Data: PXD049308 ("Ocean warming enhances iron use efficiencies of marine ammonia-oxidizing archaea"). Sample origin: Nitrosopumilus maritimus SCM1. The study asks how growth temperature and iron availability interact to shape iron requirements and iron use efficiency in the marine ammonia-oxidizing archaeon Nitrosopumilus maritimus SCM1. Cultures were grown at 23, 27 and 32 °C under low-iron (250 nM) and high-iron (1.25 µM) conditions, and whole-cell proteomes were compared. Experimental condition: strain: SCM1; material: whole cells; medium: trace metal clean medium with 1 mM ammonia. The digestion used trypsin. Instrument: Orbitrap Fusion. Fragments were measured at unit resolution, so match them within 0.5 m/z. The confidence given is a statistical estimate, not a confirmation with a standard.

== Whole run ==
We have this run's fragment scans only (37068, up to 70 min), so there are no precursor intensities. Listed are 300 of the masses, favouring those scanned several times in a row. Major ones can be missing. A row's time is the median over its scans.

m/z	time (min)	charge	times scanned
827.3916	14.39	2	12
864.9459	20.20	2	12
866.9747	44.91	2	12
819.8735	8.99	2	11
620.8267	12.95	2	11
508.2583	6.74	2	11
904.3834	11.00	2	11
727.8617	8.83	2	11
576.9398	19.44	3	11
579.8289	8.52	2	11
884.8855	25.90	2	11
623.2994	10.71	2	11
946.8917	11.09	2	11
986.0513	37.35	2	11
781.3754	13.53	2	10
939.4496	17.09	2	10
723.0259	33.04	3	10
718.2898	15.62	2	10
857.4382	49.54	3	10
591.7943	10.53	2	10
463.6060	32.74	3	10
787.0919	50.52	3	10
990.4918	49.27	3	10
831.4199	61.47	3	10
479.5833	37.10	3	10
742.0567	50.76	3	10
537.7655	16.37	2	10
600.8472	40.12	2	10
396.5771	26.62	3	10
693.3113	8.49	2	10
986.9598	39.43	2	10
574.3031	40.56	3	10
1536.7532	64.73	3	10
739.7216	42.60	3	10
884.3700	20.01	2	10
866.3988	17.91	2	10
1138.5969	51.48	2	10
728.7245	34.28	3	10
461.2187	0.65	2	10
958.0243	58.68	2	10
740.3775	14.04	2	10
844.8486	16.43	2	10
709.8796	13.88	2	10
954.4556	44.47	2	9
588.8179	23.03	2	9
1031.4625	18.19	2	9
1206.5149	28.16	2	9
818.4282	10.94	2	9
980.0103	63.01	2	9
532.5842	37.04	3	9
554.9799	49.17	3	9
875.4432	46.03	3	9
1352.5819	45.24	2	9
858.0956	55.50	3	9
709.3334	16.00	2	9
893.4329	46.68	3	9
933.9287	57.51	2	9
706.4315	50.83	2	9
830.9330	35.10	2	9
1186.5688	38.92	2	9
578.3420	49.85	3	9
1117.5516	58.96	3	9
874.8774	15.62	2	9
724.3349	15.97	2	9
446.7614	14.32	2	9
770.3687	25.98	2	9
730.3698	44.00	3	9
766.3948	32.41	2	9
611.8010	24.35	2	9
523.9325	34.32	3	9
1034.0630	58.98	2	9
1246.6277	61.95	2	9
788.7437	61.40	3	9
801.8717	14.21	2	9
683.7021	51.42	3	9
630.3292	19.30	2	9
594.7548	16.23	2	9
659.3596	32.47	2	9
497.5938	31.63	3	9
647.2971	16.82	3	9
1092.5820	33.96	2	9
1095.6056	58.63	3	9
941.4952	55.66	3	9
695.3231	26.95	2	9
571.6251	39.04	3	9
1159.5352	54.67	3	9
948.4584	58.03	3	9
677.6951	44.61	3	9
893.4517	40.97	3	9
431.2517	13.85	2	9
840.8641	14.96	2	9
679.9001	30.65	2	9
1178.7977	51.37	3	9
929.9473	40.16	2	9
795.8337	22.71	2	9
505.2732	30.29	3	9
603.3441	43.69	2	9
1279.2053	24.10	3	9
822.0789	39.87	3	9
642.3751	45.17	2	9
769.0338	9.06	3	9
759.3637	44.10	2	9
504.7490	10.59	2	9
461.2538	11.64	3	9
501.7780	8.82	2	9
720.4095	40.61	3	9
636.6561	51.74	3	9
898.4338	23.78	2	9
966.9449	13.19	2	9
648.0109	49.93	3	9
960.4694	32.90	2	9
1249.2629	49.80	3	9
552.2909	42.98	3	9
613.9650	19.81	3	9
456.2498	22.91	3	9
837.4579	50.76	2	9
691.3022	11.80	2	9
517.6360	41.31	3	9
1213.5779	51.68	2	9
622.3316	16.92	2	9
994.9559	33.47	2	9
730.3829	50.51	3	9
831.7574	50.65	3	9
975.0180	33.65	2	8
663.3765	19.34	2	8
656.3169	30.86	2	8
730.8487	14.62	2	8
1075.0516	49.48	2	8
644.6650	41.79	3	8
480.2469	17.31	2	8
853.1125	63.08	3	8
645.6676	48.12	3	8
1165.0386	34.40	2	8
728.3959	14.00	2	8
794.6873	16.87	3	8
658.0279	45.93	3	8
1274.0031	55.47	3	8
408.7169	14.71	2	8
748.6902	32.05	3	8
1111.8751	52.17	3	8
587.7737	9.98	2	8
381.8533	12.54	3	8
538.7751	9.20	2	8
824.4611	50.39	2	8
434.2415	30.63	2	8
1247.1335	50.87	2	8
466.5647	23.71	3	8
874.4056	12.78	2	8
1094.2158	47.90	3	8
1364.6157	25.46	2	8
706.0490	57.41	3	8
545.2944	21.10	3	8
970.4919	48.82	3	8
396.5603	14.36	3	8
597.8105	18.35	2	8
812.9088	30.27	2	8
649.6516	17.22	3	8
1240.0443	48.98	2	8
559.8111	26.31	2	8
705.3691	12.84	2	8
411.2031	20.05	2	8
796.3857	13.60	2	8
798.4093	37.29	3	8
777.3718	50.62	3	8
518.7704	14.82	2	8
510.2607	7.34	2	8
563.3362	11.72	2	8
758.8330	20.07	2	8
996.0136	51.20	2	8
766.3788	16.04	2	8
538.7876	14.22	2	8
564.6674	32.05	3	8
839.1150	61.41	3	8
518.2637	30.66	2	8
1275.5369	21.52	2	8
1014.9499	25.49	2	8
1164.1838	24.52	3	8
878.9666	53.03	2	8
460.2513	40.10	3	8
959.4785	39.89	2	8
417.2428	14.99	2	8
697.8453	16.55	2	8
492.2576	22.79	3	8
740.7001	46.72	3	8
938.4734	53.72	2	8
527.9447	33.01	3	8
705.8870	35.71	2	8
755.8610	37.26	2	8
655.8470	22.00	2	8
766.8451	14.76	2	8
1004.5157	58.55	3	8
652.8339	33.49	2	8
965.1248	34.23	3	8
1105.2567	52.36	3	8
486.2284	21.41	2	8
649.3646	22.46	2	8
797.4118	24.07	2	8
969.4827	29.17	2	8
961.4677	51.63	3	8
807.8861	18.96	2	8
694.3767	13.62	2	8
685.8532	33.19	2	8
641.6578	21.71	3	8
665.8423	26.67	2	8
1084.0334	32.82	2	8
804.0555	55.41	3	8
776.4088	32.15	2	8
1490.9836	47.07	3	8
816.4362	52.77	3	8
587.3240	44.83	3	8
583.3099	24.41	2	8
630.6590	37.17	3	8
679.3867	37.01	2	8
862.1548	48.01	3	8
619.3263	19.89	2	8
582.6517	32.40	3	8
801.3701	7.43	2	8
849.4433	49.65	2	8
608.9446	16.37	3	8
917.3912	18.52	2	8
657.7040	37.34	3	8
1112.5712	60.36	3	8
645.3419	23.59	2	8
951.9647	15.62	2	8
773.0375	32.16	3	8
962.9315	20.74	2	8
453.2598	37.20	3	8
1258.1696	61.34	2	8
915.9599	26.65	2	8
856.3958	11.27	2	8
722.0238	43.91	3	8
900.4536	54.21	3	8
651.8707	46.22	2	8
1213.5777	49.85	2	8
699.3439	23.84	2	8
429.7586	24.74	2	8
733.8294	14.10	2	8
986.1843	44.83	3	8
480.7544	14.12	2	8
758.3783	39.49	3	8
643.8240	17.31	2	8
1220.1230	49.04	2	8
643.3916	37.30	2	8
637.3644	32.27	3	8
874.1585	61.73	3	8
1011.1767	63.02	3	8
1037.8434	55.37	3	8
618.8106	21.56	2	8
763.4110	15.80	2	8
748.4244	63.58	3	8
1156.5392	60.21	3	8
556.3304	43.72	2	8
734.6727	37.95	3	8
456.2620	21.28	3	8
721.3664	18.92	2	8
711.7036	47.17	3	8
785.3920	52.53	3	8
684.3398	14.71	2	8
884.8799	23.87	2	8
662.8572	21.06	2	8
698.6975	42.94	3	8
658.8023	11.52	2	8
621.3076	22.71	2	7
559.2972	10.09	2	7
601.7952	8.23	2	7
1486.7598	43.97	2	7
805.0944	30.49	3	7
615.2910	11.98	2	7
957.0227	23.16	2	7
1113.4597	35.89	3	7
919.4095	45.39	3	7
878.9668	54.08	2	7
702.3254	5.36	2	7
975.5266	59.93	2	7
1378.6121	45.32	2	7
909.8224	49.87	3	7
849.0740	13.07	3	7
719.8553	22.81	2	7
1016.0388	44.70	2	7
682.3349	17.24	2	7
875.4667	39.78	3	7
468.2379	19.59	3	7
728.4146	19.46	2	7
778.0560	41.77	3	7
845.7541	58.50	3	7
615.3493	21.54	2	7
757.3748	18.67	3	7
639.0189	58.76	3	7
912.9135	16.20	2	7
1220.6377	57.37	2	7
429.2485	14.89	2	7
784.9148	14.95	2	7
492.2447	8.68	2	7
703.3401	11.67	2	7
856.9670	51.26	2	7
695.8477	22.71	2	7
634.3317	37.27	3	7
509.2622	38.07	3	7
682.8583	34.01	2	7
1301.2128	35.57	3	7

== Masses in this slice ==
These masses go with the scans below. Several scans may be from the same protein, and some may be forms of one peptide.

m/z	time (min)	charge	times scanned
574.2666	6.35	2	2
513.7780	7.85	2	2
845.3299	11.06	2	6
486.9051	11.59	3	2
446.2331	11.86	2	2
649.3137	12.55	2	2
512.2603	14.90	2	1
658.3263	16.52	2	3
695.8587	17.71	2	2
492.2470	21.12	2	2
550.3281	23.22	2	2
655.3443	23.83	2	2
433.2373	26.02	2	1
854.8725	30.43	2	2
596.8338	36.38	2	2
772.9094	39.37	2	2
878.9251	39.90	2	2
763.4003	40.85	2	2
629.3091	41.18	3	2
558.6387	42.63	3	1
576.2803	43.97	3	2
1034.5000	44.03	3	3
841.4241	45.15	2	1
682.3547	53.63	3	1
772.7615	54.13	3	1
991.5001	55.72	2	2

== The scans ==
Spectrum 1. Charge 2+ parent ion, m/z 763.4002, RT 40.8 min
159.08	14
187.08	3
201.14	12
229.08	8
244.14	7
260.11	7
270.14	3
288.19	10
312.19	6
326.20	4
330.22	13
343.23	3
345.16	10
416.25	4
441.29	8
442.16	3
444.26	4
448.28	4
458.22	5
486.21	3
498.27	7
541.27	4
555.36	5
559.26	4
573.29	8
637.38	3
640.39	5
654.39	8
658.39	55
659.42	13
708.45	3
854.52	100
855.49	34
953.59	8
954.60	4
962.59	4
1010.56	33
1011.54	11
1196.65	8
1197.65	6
Peak labels:
448.28: y4
658.39: y6 +PL
854.52: y8 +PV
953.59: y9 +V
1010.56: y10 +G
1196.65: y11 +W
229.08: b2 +DI
330.22: b3 +T
573.29: b5 +WG
312.19: b3-H2O
498.27: b4-H2O
555.36: b5-H2O
654.39: b6-H2O
201.14: a2 or y2-NH3
159.08: immonium W
659.42: y6 M+1
855.49: y8 M+1
954.60: y9 M+1
1011.54: y10 M+1
1197.65: y11 M+1
What it could be:
  DITWGVPVPLDDAK (confidence 0.99)
From: Methionine--tRNA ligase (metG, A9A2E8)

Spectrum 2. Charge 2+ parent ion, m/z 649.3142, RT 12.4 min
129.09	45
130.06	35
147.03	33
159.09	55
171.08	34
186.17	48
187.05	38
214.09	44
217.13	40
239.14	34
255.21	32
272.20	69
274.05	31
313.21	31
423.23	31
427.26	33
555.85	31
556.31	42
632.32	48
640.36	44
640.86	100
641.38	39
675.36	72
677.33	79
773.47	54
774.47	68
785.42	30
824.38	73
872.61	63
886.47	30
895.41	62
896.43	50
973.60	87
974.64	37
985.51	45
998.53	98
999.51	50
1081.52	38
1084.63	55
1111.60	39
Peak labels:
147.03: y1 +K
998.53: y8
1111.60: y9 +L
556.31: y9^2
773.47: b6
129.09: y1-H2O
272.20: a2
999.51: y8 M+1
What it could be:
  WLDENDHLQK (confidence 0.99)
From: Methionine--tRNA ligase (metG, A9A2E8)

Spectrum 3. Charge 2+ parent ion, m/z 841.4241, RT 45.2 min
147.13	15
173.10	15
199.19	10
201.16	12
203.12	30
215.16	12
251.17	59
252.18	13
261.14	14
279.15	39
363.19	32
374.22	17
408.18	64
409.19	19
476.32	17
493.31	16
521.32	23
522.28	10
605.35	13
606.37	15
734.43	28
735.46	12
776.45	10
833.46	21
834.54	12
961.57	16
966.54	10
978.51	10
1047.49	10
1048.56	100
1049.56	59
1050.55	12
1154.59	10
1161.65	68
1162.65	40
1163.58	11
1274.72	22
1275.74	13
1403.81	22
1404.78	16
Peak labels:
147.13: y1 +K
363.19: y3 +SE
476.32: y4 +I
605.35: y5 +E
734.43: y6 +E
833.46: y7 +V
961.57: y8 +Q
1048.56: y9 +S
1161.65: y10 +L
1274.72: y11 +I
1403.81: y12 +E
279.15: b2 +FM
408.18: b3 +E
521.32: b4 +I
261.14: b2-H2O
251.17: a2
493.31: a4
606.37: a5
409.19: b3 M+1
522.28: b4 M+1
735.46: y6 M+1
834.54: y7 M+1
1049.56: y9 M+1
1162.65: y10 M+1
1275.74: y11 M+1
1404.78: y12 M+1
What it could be:
  FMEILSQVEEISEK (confidence 0.99)
From: Oligoendopeptidase, pepF/M3 family (Nmar_1177, A9A5R8)

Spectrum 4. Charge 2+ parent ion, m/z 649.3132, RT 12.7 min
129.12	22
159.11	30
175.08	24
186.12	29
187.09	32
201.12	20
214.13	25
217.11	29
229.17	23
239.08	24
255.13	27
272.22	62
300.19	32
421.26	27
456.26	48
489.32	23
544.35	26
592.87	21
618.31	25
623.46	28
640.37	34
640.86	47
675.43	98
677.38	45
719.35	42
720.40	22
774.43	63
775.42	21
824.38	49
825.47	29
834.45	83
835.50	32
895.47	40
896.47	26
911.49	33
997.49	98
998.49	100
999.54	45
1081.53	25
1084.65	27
Peak labels:
175.08: y1 +R
489.32: y4 +VSQ
618.31: y5 +E
719.35: y6 +T
834.45: y7 +D
997.49: y8 +Y
187.09: b2 +AD
300.19: b3 +I
159.11: a2
272.22: a3
720.40: y6 M+1
835.50: y7 M+1
What it could be:
  ADIYDTEVSQR selected as M+1 (confidence 0.90)

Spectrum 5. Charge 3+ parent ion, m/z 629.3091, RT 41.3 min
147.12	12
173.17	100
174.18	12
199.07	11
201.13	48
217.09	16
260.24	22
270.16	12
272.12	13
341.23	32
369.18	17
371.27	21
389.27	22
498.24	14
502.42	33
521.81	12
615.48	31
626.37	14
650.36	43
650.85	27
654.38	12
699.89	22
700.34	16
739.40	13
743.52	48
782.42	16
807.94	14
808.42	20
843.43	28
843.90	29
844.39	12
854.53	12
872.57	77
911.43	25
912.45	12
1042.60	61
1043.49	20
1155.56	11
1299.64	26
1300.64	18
Peak labels:
654.38: y5
782.42: y6 +Q
911.43: y7 +E
1042.60: y8 +M
521.81: y8^2
1155.56: y9 +L
1299.64: y11 +GS
650.36: y11^2
699.89: y12^2 +V
807.94: y14^2 +SE
843.43: y15^2 +A
201.13: b2 +SL
341.23: b4-H2O
626.37: b7-H2O
173.17: a2
272.12: b3 or y2-H2O
912.45: y7 M+1
1043.49: y8 M+1
1300.64: y11 M+1
What it could be:
  SLASEVGSLMEQNHLDR (confidence 0.99)
From: Methionine--tRNA ligase (metG, A9A2E8)

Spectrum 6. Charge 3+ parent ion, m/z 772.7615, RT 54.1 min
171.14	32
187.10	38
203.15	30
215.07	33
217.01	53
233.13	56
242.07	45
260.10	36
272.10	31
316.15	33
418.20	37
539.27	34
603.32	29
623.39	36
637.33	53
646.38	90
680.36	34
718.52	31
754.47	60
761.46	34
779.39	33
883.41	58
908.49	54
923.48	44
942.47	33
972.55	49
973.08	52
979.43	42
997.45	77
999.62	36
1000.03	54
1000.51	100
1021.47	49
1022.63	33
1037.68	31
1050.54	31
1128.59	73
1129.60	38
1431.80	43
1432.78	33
Peak labels:
646.38: y6
761.46: y7 +D
908.49: y8 +F
1021.47: y9 +I
1431.80: y13
972.55: y18^2
203.15: b2 +DS
260.10: b3 +G
242.07: b3-H2O
1022.63: y9 M+1
1432.78: y13 M+1
What it could be:
  DSGIGITIKPIEAIFDPLTTSK (confidence 0.90)
From: histidine kinase (Nmar_1299, A9A1L6)

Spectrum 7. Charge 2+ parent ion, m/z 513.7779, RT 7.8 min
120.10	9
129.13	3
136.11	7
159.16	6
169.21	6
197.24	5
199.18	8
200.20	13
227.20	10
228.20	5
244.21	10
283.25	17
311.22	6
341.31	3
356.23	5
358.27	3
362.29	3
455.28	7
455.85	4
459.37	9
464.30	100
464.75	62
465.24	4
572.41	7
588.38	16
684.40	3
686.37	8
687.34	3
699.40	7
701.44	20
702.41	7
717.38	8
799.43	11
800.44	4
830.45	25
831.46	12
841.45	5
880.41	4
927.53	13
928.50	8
Peak labels:
244.21: y2 +PK
358.27: y3 +N
459.37: y4 +T
572.41: y5 +I
701.44: y6 +E
830.45: y7 +E
927.53: y8 +P
464.30: y8^2
197.24: b2 +VP
455.28: b4 +EE
880.41: b8
129.13: y1-H2O
227.20: y2-NH3
341.31: y3-NH3
684.40: y6-NH3
169.21: a2
702.41: y6 M+1
831.46: y7 M+1
928.50: y8 M+1
What it could be:
  VPEEITNPK (confidence 0.99)
From: Methionine--tRNA ligase (metG, A9A2E8)

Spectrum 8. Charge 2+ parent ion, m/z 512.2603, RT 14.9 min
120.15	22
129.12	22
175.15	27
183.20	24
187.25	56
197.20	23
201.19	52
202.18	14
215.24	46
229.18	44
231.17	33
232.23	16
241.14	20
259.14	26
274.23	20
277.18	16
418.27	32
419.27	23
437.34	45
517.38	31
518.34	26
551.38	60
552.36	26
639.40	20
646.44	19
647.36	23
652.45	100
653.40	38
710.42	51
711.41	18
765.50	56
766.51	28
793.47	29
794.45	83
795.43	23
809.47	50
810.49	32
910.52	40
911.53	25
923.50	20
Peak labels:
175.15: y1 +R
274.23: y2 +V
437.34: y3 +Y
551.38: y4 +N
652.45: y5 +T
765.50: y6 +L
259.14: b2 +EE
241.14: b2-H2O
231.17: a2
552.36: y4 M+1
653.40: y5 M+1
766.51: y6 M+1
What it could be:
  EELTNYVR (confidence 0.99)
From: Oligoendopeptidase, pepF/M3 family (Nmar_1177, A9A5R8)

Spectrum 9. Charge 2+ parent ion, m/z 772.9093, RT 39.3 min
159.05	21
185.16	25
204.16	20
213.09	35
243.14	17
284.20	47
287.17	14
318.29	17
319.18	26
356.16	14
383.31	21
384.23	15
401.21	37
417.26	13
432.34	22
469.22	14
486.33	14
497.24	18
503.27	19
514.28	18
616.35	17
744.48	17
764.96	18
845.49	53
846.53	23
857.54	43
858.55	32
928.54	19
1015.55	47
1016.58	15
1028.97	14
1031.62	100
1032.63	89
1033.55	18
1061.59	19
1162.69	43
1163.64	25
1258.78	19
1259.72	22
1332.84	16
Peak labels:
204.16: y2 +GK
319.18: y3 +D
432.34: y4 +L
503.27: y5 +A
616.35: y6 +L
744.48: y7 +Q
845.49: y8 +T
1031.62: y9 +W
1258.78: y11 +NI
287.17: b3 +SAQ
401.21: b4 +N
514.28: b5 +I
383.31: b4-H2O
497.24: b5-NH3
486.33: a5 or y5-NH3
846.53: y8 M+1
What it could be:
  SAQNIWTQLALDGK (confidence 0.99)
From: Methionine--tRNA ligase (metG, A9A2E8)

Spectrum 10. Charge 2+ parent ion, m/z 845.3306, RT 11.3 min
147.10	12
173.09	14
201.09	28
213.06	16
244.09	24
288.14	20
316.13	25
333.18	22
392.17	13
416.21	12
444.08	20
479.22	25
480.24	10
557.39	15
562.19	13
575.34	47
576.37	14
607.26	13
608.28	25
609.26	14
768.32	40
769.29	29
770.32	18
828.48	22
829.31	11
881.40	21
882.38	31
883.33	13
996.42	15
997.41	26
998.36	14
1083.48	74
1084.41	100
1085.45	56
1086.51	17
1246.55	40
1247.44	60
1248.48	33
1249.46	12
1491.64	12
Peak labels:
392.17: y3 +C(cam)GR
479.22: y4 +S
608.28: y5 +E
768.32: y6 +C(cam)
881.40: y7 +L
996.42: y8 +D
1083.48: y9 +S
1246.55: y10 +Y
201.09: b2 +AE
316.13: b3 +D
444.08: b4 +Q
607.26: b5 +Y
173.09: a2
288.14: a3
416.21: a4
480.24: y4 M+1
What it could be:
  AEDQYSDLC(cam)ESC(cam)GR (confidence 0.99)
From: Methionine--tRNA ligase (metG, A9A2E8)

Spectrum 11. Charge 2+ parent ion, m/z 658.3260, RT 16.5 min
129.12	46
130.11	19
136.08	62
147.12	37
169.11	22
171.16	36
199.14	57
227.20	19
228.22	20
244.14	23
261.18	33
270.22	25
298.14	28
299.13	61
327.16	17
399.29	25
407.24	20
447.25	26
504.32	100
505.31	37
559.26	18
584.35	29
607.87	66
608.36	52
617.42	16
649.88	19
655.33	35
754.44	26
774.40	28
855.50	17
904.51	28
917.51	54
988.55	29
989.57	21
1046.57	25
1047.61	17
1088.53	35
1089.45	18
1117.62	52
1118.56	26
Peak labels:
147.12: y1 +K
261.18: y2 +N
447.25: y3 +W
584.35: y4 +H
655.33: y5 +A
754.44: y6 +V
917.51: y7 +Y
1046.57: y8 +E
1117.62: y9 +A
559.26: y9^2
607.87: y10^2 +P
199.14: b2 +TP
270.22: b3 +A
399.29: b4 +E
129.12: y1-H2O
244.14: y2-NH3
171.16: a2
136.08: immonium Y
1047.61: y8 M+1
1118.56: y9 M+1
What it could be:
  TPAEYVAHWNK (confidence 0.99)
From: Methionine--tRNA ligase (metG, A9A2E8)

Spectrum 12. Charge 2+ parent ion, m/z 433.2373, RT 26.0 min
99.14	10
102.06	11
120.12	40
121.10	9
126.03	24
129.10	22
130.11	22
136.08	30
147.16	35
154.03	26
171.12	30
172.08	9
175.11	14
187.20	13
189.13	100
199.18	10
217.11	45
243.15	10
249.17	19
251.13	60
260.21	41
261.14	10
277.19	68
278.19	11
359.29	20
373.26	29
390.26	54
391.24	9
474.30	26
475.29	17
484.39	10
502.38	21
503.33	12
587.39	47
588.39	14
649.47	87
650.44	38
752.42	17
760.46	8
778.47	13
Peak labels:
147.16: y1 +K
260.21: y2 +L
373.26: y3 +L
502.38: y4 +E
649.47: y5 +F
778.47: y6 +E
217.11: b2 +SE
129.10: y1-H2O
484.39: y4-H2O
760.46: y6-H2O
199.18: b2-H2O
189.13: a2
120.12: immonium F
650.44: y5 M+1
What it could be:
  SEFELLK (confidence 0.99)
From: histidine kinase (Nmar_1299, A9A1L6)

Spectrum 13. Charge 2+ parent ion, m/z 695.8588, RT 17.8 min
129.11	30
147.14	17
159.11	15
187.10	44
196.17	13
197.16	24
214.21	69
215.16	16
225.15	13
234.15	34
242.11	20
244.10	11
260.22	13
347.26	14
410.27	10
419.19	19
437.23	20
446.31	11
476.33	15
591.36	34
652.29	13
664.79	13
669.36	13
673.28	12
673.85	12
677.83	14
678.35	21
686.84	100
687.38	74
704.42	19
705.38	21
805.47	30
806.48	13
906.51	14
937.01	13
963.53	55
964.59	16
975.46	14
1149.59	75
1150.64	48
Peak labels:
147.14: y1 +K
234.15: y2 +S
347.26: y3 +I
476.33: y4 +E
591.36: y5 +D
704.42: y6 +I
805.47: y7 +T
906.51: y8 +T
963.53: y9 +G
1149.59: y11 +GE
242.11: b2 +QI
129.11: y1-H2O
225.15: b2-NH3
410.27: b4-H2O
669.36: b7-H2O
214.21: a2
686.84: parent-H2O^2
806.48: y7 M+1
964.59: y9 M+1
1150.64: y11 M+1
What it could be:
  QIGEGTTIDEISK (confidence 0.99)
From: Oligoendopeptidase, pepF/M3 family (Nmar_1177, A9A5R8)

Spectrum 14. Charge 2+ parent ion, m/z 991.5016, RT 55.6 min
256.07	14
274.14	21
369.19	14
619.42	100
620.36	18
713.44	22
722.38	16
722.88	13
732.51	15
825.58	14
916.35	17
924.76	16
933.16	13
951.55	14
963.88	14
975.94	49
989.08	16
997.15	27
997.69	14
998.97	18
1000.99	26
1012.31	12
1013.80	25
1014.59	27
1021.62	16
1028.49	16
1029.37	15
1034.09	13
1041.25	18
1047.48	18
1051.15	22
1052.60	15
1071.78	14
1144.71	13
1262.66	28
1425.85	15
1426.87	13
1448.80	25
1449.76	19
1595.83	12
Peak labels:
619.42: y5
732.51: y6 +I
1262.66: y11
1448.80: y12 +W
1595.83: y13 +F
274.14: b3 +DGT
256.07: b3-H2O
369.19: b4-H2O
620.36: y5 M+1
1449.76: y12 M+1
What it could be:
  DGTLFWNDTTVIPFLDK (confidence 0.90)
From: histidine kinase (Nmar_1299, A9A1L6)

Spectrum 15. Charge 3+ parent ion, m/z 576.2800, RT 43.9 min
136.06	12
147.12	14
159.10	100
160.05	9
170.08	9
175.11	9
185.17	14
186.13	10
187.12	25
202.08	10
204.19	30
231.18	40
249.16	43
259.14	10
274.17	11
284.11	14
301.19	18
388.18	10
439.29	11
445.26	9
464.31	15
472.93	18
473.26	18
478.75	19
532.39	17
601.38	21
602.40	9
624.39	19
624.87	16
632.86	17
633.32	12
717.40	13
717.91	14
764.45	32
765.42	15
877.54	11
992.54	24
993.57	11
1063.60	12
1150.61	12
Peak labels:
147.12: y1 +K
204.19: y2 +G
464.31: y4 +FI
601.38: y5 +H
301.19: y5^2
764.45: y6 +Y
877.54: y7 +I
439.29: y7^2
992.54: y8 +D
1063.60: y9 +A
532.39: y9^2
1150.61: y10 +S
187.12: y2-NH3
259.14: b2-H2O
445.26: b3-H2O
473.26: b8-H2O^2
249.16: a2
136.06: immonium Y
159.10: immonium W
602.40: y5 M+1
765.42: y6 M+1
993.57: y8 M+1
What it could be:
  EFWNSADIYHFIGK (confidence 0.99)
From: Methionine--tRNA ligase (metG, A9A2E8)

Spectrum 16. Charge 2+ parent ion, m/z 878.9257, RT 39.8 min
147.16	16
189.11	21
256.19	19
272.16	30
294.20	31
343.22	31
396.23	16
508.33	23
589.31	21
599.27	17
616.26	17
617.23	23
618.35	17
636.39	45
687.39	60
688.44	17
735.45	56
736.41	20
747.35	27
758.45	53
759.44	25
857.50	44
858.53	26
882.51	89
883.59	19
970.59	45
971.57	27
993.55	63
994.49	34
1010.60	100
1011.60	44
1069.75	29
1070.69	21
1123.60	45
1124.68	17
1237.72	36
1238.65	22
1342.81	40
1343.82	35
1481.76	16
Peak labels:
147.16: y1 +K
294.20: y2 +F
508.33: y4 +DV
636.39: y5 +Q
735.45: y6 +V
882.51: y7 +F
1010.60: y8 +Q
1123.60: y9 +I
1237.72: y10 +N
1481.76: y12 +DE
189.11: b2 +TS
747.35: b7
993.55: y8-NH3
616.26: b6-H2O
617.23: b6-NH3
736.41: y6 M+1
883.59: y7 M+1
994.49: y8-NH3 M+1
1011.60: y8 M+1
1124.68: y9 M+1
1238.65: y10 M+1
What it could be:
  TSSDENIQFVQDVFK (confidence 0.99)
From: Methionine--tRNA ligase (metG, A9A2E8)

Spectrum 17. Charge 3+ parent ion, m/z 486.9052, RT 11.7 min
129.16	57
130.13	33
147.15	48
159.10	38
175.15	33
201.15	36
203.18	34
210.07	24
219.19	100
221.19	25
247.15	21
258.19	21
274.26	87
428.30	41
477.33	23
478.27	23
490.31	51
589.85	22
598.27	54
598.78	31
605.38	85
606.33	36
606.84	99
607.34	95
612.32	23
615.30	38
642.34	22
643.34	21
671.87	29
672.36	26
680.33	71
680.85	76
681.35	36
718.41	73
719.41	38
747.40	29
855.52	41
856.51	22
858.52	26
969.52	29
Peak labels:
175.15: y1 +R
274.26: y2 +V
605.38: y5 +DSE
718.41: y6 +I
855.52: y7 +H
606.84: y10^2 +NEN
680.33: y11^2 +F
247.15: b2 +VF
219.19: a2
490.31: y4 or b4
969.52: y8 or b8
606.33: y5 M+1
719.41: y6 M+1
856.51: y7 M+1
What it could be:
  VFNENHIDSEVR (confidence 0.99)
From: Oligoendopeptidase, pepF/M3 family (Nmar_1177, A9A5R8)

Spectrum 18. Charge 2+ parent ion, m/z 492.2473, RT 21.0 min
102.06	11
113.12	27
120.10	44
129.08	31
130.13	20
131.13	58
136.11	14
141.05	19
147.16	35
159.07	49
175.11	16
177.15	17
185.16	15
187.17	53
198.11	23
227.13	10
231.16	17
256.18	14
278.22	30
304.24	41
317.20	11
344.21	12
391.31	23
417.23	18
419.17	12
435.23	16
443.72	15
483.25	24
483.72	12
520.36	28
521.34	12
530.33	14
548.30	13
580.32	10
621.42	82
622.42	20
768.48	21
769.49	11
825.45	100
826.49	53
Peak labels:
147.16: y1 +K
278.22: y2 +M
391.31: y3 +I
520.36: y4 +E
621.42: y5 +T
768.48: y6 +F
825.45: y7 +G
159.07: b2 +GT
129.08: y1-H2O
141.05: b2-H2O
198.11: b3-H2O
131.13: a2
483.25: parent-H2O^2
120.10: immonium F
521.34: y4 M+1
622.42: y5 M+1
769.49: y6 M+1
826.49: y7 M+1
What it could be:
  GTGFTEIMK (confidence 0.99)
From: Phosphoglycolate phosphatase (Nmar_0685, A9A492)

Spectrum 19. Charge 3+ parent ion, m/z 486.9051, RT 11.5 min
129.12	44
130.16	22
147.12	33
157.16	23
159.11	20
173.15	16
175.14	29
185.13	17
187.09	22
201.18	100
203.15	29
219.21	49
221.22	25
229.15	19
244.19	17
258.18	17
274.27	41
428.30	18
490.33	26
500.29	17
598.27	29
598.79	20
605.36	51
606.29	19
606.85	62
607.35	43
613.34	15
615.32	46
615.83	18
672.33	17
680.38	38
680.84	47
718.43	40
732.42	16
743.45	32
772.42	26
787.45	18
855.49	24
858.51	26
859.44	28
The same precursor as scan 17 and at about the same time. Shared peaks include scan 17's y1, y2, y5, y6, y7, y10^2 and y11^2.
Peak labels:
175.14: y1 +R
274.27: y2 +V
605.36: y5 +DSE
718.43: y6 +I
855.49: y7 +H
606.85: y10^2 +NEN
680.38: y11^2 +F
157.16: y1-H2O
229.15: b2-H2O
219.21: a2
490.33: y4 or b4
606.29: y5 M+1
What it could be:
  VFNENHIDSEVR (confidence 0.99)
From: Oligoendopeptidase, pepF/M3 family (Nmar_1177, A9A5R8)

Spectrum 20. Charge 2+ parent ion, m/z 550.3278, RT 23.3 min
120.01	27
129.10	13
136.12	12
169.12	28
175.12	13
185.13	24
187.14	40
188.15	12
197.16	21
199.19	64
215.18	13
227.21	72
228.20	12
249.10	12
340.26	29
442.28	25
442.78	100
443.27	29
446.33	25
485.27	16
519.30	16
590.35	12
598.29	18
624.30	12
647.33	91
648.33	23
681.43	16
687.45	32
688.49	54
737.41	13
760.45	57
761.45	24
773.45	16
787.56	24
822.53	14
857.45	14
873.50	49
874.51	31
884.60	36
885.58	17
Peak labels:
175.12: y1 +R
519.30: y5
590.35: y6 +A
647.33: y7 +G
760.45: y8 +L
873.50: y9 +I
227.21: b2 +LI
340.26: b3 +I
199.19: a2
648.33: y7 M+1
761.45: y8 M+1
874.51: y9 M+1
What it could be:
  LIILGAGEGTR (confidence 0.99)
From: MobA-like NTP transferase domain-containing protein (Nmar_0662, A9A3C9)

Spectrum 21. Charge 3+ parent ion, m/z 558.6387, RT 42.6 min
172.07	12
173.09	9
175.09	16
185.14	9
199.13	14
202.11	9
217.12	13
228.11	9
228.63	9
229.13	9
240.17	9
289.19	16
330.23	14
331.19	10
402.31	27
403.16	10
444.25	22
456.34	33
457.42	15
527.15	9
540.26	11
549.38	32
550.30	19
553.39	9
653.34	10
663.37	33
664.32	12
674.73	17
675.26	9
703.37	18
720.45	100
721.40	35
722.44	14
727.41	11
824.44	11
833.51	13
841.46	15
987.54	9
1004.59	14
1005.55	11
Peak labels:
175.09: y1 +R
289.19: y2 +N
402.31: y3 +I
549.38: y4 +F
663.37: y5 +N
720.45: y6 +G
833.51: y7 +L
1004.59: y9 +GN
228.11: b2 +IN
444.25: b4 +SE
727.41: b7 +LIG
841.46: b8 +N
703.37: y6-NH3
987.54: y9-NH3
540.26: b5-NH3
653.34: b6-NH3
824.44: b8-NH3
403.16: y3 M+1
664.32: y5 M+1
721.40: y6 M+1
1005.55: y9 M+1
What it could be:
  INSELIGNLGNFINR (confidence 0.99)
From: Methionine--tRNA ligase (metG, A9A2E8)

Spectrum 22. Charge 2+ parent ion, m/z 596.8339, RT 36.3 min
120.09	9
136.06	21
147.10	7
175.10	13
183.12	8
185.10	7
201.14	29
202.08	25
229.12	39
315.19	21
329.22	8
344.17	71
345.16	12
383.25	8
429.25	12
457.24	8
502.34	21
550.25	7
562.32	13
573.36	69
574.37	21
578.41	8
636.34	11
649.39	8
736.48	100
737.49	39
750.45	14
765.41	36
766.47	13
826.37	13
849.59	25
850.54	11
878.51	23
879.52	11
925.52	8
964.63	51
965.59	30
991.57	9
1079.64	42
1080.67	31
Peak labels:
175.10: y1 +R
502.34: y4 +TIL
573.36: y5 +A
736.48: y6 +Y
849.59: y7 +L
964.63: y8 +D
1079.64: y9 +D
229.12: b2 +ID
344.17: b3 +D
457.24: b4 +L
383.25: y3-H2O
201.14: a2
429.25: a4
136.06: immonium Y
574.37: y5 M+1
737.49: y6 M+1
850.54: y7 M+1
965.59: y8 M+1
1080.67: y9 M+1
What it could be:
  IDDLYATILR (confidence 0.99)
From: Oligoendopeptidase, pepF/M3 family (Nmar_1177, A9A5R8)

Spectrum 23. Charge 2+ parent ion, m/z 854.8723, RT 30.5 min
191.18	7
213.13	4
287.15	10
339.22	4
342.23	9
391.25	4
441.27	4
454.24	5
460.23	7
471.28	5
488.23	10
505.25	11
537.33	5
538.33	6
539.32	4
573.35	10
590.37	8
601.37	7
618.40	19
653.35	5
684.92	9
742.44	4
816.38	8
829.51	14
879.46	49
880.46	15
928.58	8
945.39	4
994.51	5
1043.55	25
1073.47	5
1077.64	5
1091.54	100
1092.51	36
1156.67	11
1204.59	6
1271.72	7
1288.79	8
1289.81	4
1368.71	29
Peak labels:
538.33: y4
653.35: y5 +D
879.46: y7 +PE
994.51: y8 +D
1091.54: y9 +P
1204.59: y10 +I
505.25: b5
618.40: b6 +I
1073.47: y9-H2O
537.33: y9-H2O^2
488.23: b5-NH3
601.37: b6-NH3
191.18: a2
590.37: a6
880.46: y7 M+1
1092.51: y9 M+1
What it could be:
  AFDGNIPDPEDFDEK (confidence 0.99)
From: Methionine--tRNA ligase (metG, A9A2E8)

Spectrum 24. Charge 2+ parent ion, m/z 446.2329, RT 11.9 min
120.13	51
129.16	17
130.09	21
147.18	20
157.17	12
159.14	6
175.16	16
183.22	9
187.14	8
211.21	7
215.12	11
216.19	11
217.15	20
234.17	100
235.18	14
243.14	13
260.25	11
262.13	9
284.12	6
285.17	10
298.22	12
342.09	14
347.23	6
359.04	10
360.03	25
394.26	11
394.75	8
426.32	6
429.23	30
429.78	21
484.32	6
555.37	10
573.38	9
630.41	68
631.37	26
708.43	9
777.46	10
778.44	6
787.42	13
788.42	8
Peak labels:
147.18: y1 +K
347.23: y3 +LS
573.38: y5 +EP
630.41: y6 +G
777.46: y7 +F
262.13: b2 +NF
129.16: y1-H2O
130.09: y1-NH3
217.15: y2-NH3
426.32: y4-H2O
555.37: y5-H2O
234.17: y2 or a2
120.13: immonium F
631.37: y6 M+1
778.44: y7 M+1
What it could be:
  NFGEPLSK (confidence 0.99)
From: Methionine--tRNA ligase (metG, A9A2E8)

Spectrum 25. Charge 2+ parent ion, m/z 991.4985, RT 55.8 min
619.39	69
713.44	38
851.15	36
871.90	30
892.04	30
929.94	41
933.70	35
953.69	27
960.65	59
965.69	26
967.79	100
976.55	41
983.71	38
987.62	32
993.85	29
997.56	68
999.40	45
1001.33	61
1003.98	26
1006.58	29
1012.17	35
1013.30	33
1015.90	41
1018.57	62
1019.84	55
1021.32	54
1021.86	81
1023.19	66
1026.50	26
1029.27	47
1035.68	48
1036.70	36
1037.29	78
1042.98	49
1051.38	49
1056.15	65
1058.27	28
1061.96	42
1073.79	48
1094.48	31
Peak labels:
619.39: y5
What it could be:
  DGTLFWNDTTVIPFLDK (confidence 0.60)
From: histidine kinase (Nmar_1299, A9A1L6), if the peptide is right

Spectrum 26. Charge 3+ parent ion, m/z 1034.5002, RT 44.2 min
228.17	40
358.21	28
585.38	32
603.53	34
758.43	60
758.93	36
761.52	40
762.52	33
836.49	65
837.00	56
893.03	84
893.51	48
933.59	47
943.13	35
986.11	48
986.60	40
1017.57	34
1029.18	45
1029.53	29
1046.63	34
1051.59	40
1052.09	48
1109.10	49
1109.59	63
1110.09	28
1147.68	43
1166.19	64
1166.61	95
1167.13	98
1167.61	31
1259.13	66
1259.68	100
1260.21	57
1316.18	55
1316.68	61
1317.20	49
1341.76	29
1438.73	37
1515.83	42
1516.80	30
Peak labels:
603.53: y5
761.52: y7 +AS
933.59: y9 +GD
1046.63: y10 +L
1147.68: y11 +T
1341.76: y13 +GH
1515.83: y15 +SS
758.43: y15^2
836.49: y17^2 +GV
893.03: y18^2 +L
986.11: y20^2 +SV
1051.59: y21^2 +M
1109.10: y22^2 +D
1166.19: y23^2 +N
1259.13: y24^2 +W
1316.18: y25^2 +N
228.17: b2 +IN
1029.53: y10-NH3
585.38: b5 or y5-H2O
1516.80: y15 M+1
What it could be:
  INDQNWNDMSVLGVSSGHTLGDASPLFAR (confidence 0.99)
From: Methionine--tRNA ligase (metG, A9A2E8)

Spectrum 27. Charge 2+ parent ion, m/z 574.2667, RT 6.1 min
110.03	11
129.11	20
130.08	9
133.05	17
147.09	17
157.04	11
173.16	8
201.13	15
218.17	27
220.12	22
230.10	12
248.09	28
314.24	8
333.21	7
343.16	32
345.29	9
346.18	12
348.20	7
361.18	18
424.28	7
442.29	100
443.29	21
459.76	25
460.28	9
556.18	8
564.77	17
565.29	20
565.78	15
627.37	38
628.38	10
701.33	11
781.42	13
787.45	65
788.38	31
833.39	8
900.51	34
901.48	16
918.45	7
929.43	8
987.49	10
Peak labels:
147.09: y1 +K
345.29: y3 +PT
442.29: y4 +P
627.37: y6 +GQ
314.24: y6^2
787.45: y7 +C(cam)
900.51: y8 +L
987.49: y9 +S
361.18: b3 +C(cam)SL
129.11: y1-H2O
424.28: y4-H2O
230.10: b2-H2O
343.16: b3-H2O
133.05: a1
220.12: a2
333.21: a3
248.09: b2 or y2
565.29: parent-H2O^2
443.29: y4 M+1
628.38: y6 M+1
788.38: y7 M+1
901.48: y8 M+1
What it could be:
  C(cam)SLC(cam)GQPPTK (confidence 0.99)
From: Methionine--tRNA ligase (metG, A9A2E8)

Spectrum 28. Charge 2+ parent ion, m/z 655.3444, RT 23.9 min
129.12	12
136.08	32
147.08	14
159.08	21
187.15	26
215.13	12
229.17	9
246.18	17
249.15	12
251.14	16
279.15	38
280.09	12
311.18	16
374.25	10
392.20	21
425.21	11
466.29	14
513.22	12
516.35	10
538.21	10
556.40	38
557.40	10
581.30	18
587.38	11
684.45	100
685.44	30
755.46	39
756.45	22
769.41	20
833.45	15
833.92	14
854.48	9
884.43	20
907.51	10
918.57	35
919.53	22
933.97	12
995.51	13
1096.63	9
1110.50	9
Peak labels:
147.08: y1 +K
374.25: y3 +NI
516.35: y5 +AA
587.38: y6 +A
684.45: y7 +P
755.46: y8 +A
918.57: y9 +Y
279.15: b2 +YD
392.20: b3 +I
129.12: y1-H2O
538.21: b4-NH3
251.14: a2
685.44: y7 M+1
756.45: y8 M+1
919.53: y9 M+1
What it could be:
  YDIYAPAAANIK (confidence 0.99)
From: Oligoendopeptidase, pepF/M3 family (Nmar_1177, A9A5R8)

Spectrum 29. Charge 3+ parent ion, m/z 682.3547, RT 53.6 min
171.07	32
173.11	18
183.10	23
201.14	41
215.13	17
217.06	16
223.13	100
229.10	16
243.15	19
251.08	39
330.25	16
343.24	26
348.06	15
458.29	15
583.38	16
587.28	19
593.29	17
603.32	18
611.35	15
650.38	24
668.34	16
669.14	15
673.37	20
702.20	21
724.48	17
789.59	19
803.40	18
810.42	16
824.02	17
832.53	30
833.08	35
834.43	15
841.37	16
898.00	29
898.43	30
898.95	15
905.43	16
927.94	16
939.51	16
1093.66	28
Peak labels:
673.37: y6
810.42: y7 +H
1093.66: y10 +GLI
611.35: y11^2 +Q
668.34: y12^2 +L
724.48: y13^2 +L
832.53: y15^2 +TD
898.43: y16^2 +M
251.08: b2 +SY
243.15: y2-NH3
905.43: y8-H2O
223.13: a2
What it could be:
  SYMTDLLQGLIHNGQNIK (confidence 0.90)
From: MobA-like NTP transferase domain-containing protein (Nmar_0662, A9A3C9)

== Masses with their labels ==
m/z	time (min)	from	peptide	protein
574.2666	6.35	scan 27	C(cam)SLC(cam)GQPPTK	metG
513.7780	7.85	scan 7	VPEEITNPK	metG
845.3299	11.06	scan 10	AEDQYSDLC(cam)ESC(cam)GR	metG
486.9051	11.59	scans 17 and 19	VFNENHIDSEVR	Oligoendopeptidase, pepF/M3 family (A9A5R8)
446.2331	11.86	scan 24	NFGEPLSK	metG
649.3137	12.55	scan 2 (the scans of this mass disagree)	WLDENDHLQK	metG
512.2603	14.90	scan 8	EELTNYVR	Oligoendopeptidase, pepF/M3 family (A9A5R8)
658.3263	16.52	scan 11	TPAEYVAHWNK	metG
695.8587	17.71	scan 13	QIGEGTTIDEISK	Oligoendopeptidase, pepF/M3 family (A9A5R8)
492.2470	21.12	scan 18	GTGFTEIMK	Nmar_0685
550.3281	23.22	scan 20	LIILGAGEGTR	MobA-like NTP transferase domain-containing protein (A9A3C9)
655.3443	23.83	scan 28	YDIYAPAAANIK	Oligoendopeptidase, pepF/M3 family (A9A5R8)
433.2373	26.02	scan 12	SEFELLK	histidine kinase (A9A1L6)
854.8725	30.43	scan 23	AFDGNIPDPEDFDEK	metG
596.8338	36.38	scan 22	IDDLYATILR	Oligoendopeptidase, pepF/M3 family (A9A5R8)
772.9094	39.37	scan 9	SAQNIWTQLALDGK	metG
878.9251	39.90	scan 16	TSSDENIQFVQDVFK	metG
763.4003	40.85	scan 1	DITWGVPVPLDDAK	metG
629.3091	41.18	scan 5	SLASEVGSLMEQNHLDR	metG
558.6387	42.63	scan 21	INSELIGNLGNFINR	metG
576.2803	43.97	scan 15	EFWNSADIYHFIGK	metG
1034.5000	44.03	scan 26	INDQNWNDMSVLGVSSGHTLGDASPLFAR	metG
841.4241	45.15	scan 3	FMEILSQVEEISEK	Oligoendopeptidase, pepF/M3 family (A9A5R8)
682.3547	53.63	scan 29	SYMTDLLQGLIHNGQNIK	MobA-like NTP transferase domain-containing protein (A9A3C9)
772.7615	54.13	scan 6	DSGIGITIKPIEAIFDPLTTSK	histidine kinase (A9A1L6)
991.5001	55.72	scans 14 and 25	DGTLFWNDTTVIPFLDK	histidine kinase (A9A1L6)

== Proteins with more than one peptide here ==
- Scans 1, 2, 5, 7, 9, 10, 11, 15, 16, 21, 23, 24, 26 and 27: 14 peptides of Methionine--tRNA ligase (metG, A9A2E8). These scans cover residues 67-77, 96-110, 149-181, 193-210, 232-245, 276-289, 377-391, 399-413, 423-439 and 492-534 of its 551 residues.
- Scans 3, 8, 13, 17, 19, 22 and 28: 6 peptides of Oligoendopeptidase, pepF/M3 family (Nmar_1177, A9A5R8). These scans cover residues 53-66, 192-199, 296-307, 338-349, 443-452 and 466-478 of its 590 residues.
- Scans 6, 12 and 14: 3 peptides of histidine kinase (Nmar_1299, A9A1L6). These scans cover residues 363-379, 432-438 and 554-575 of its 618 residues. Scan 25 may belong here too.
- Scans 20 and 29: 2 peptides of MobA-like NTP transferase domain-containing protein (Nmar_0662, A9A3C9). These scans cover residues 4-14 and 209-226 of its 263 residues.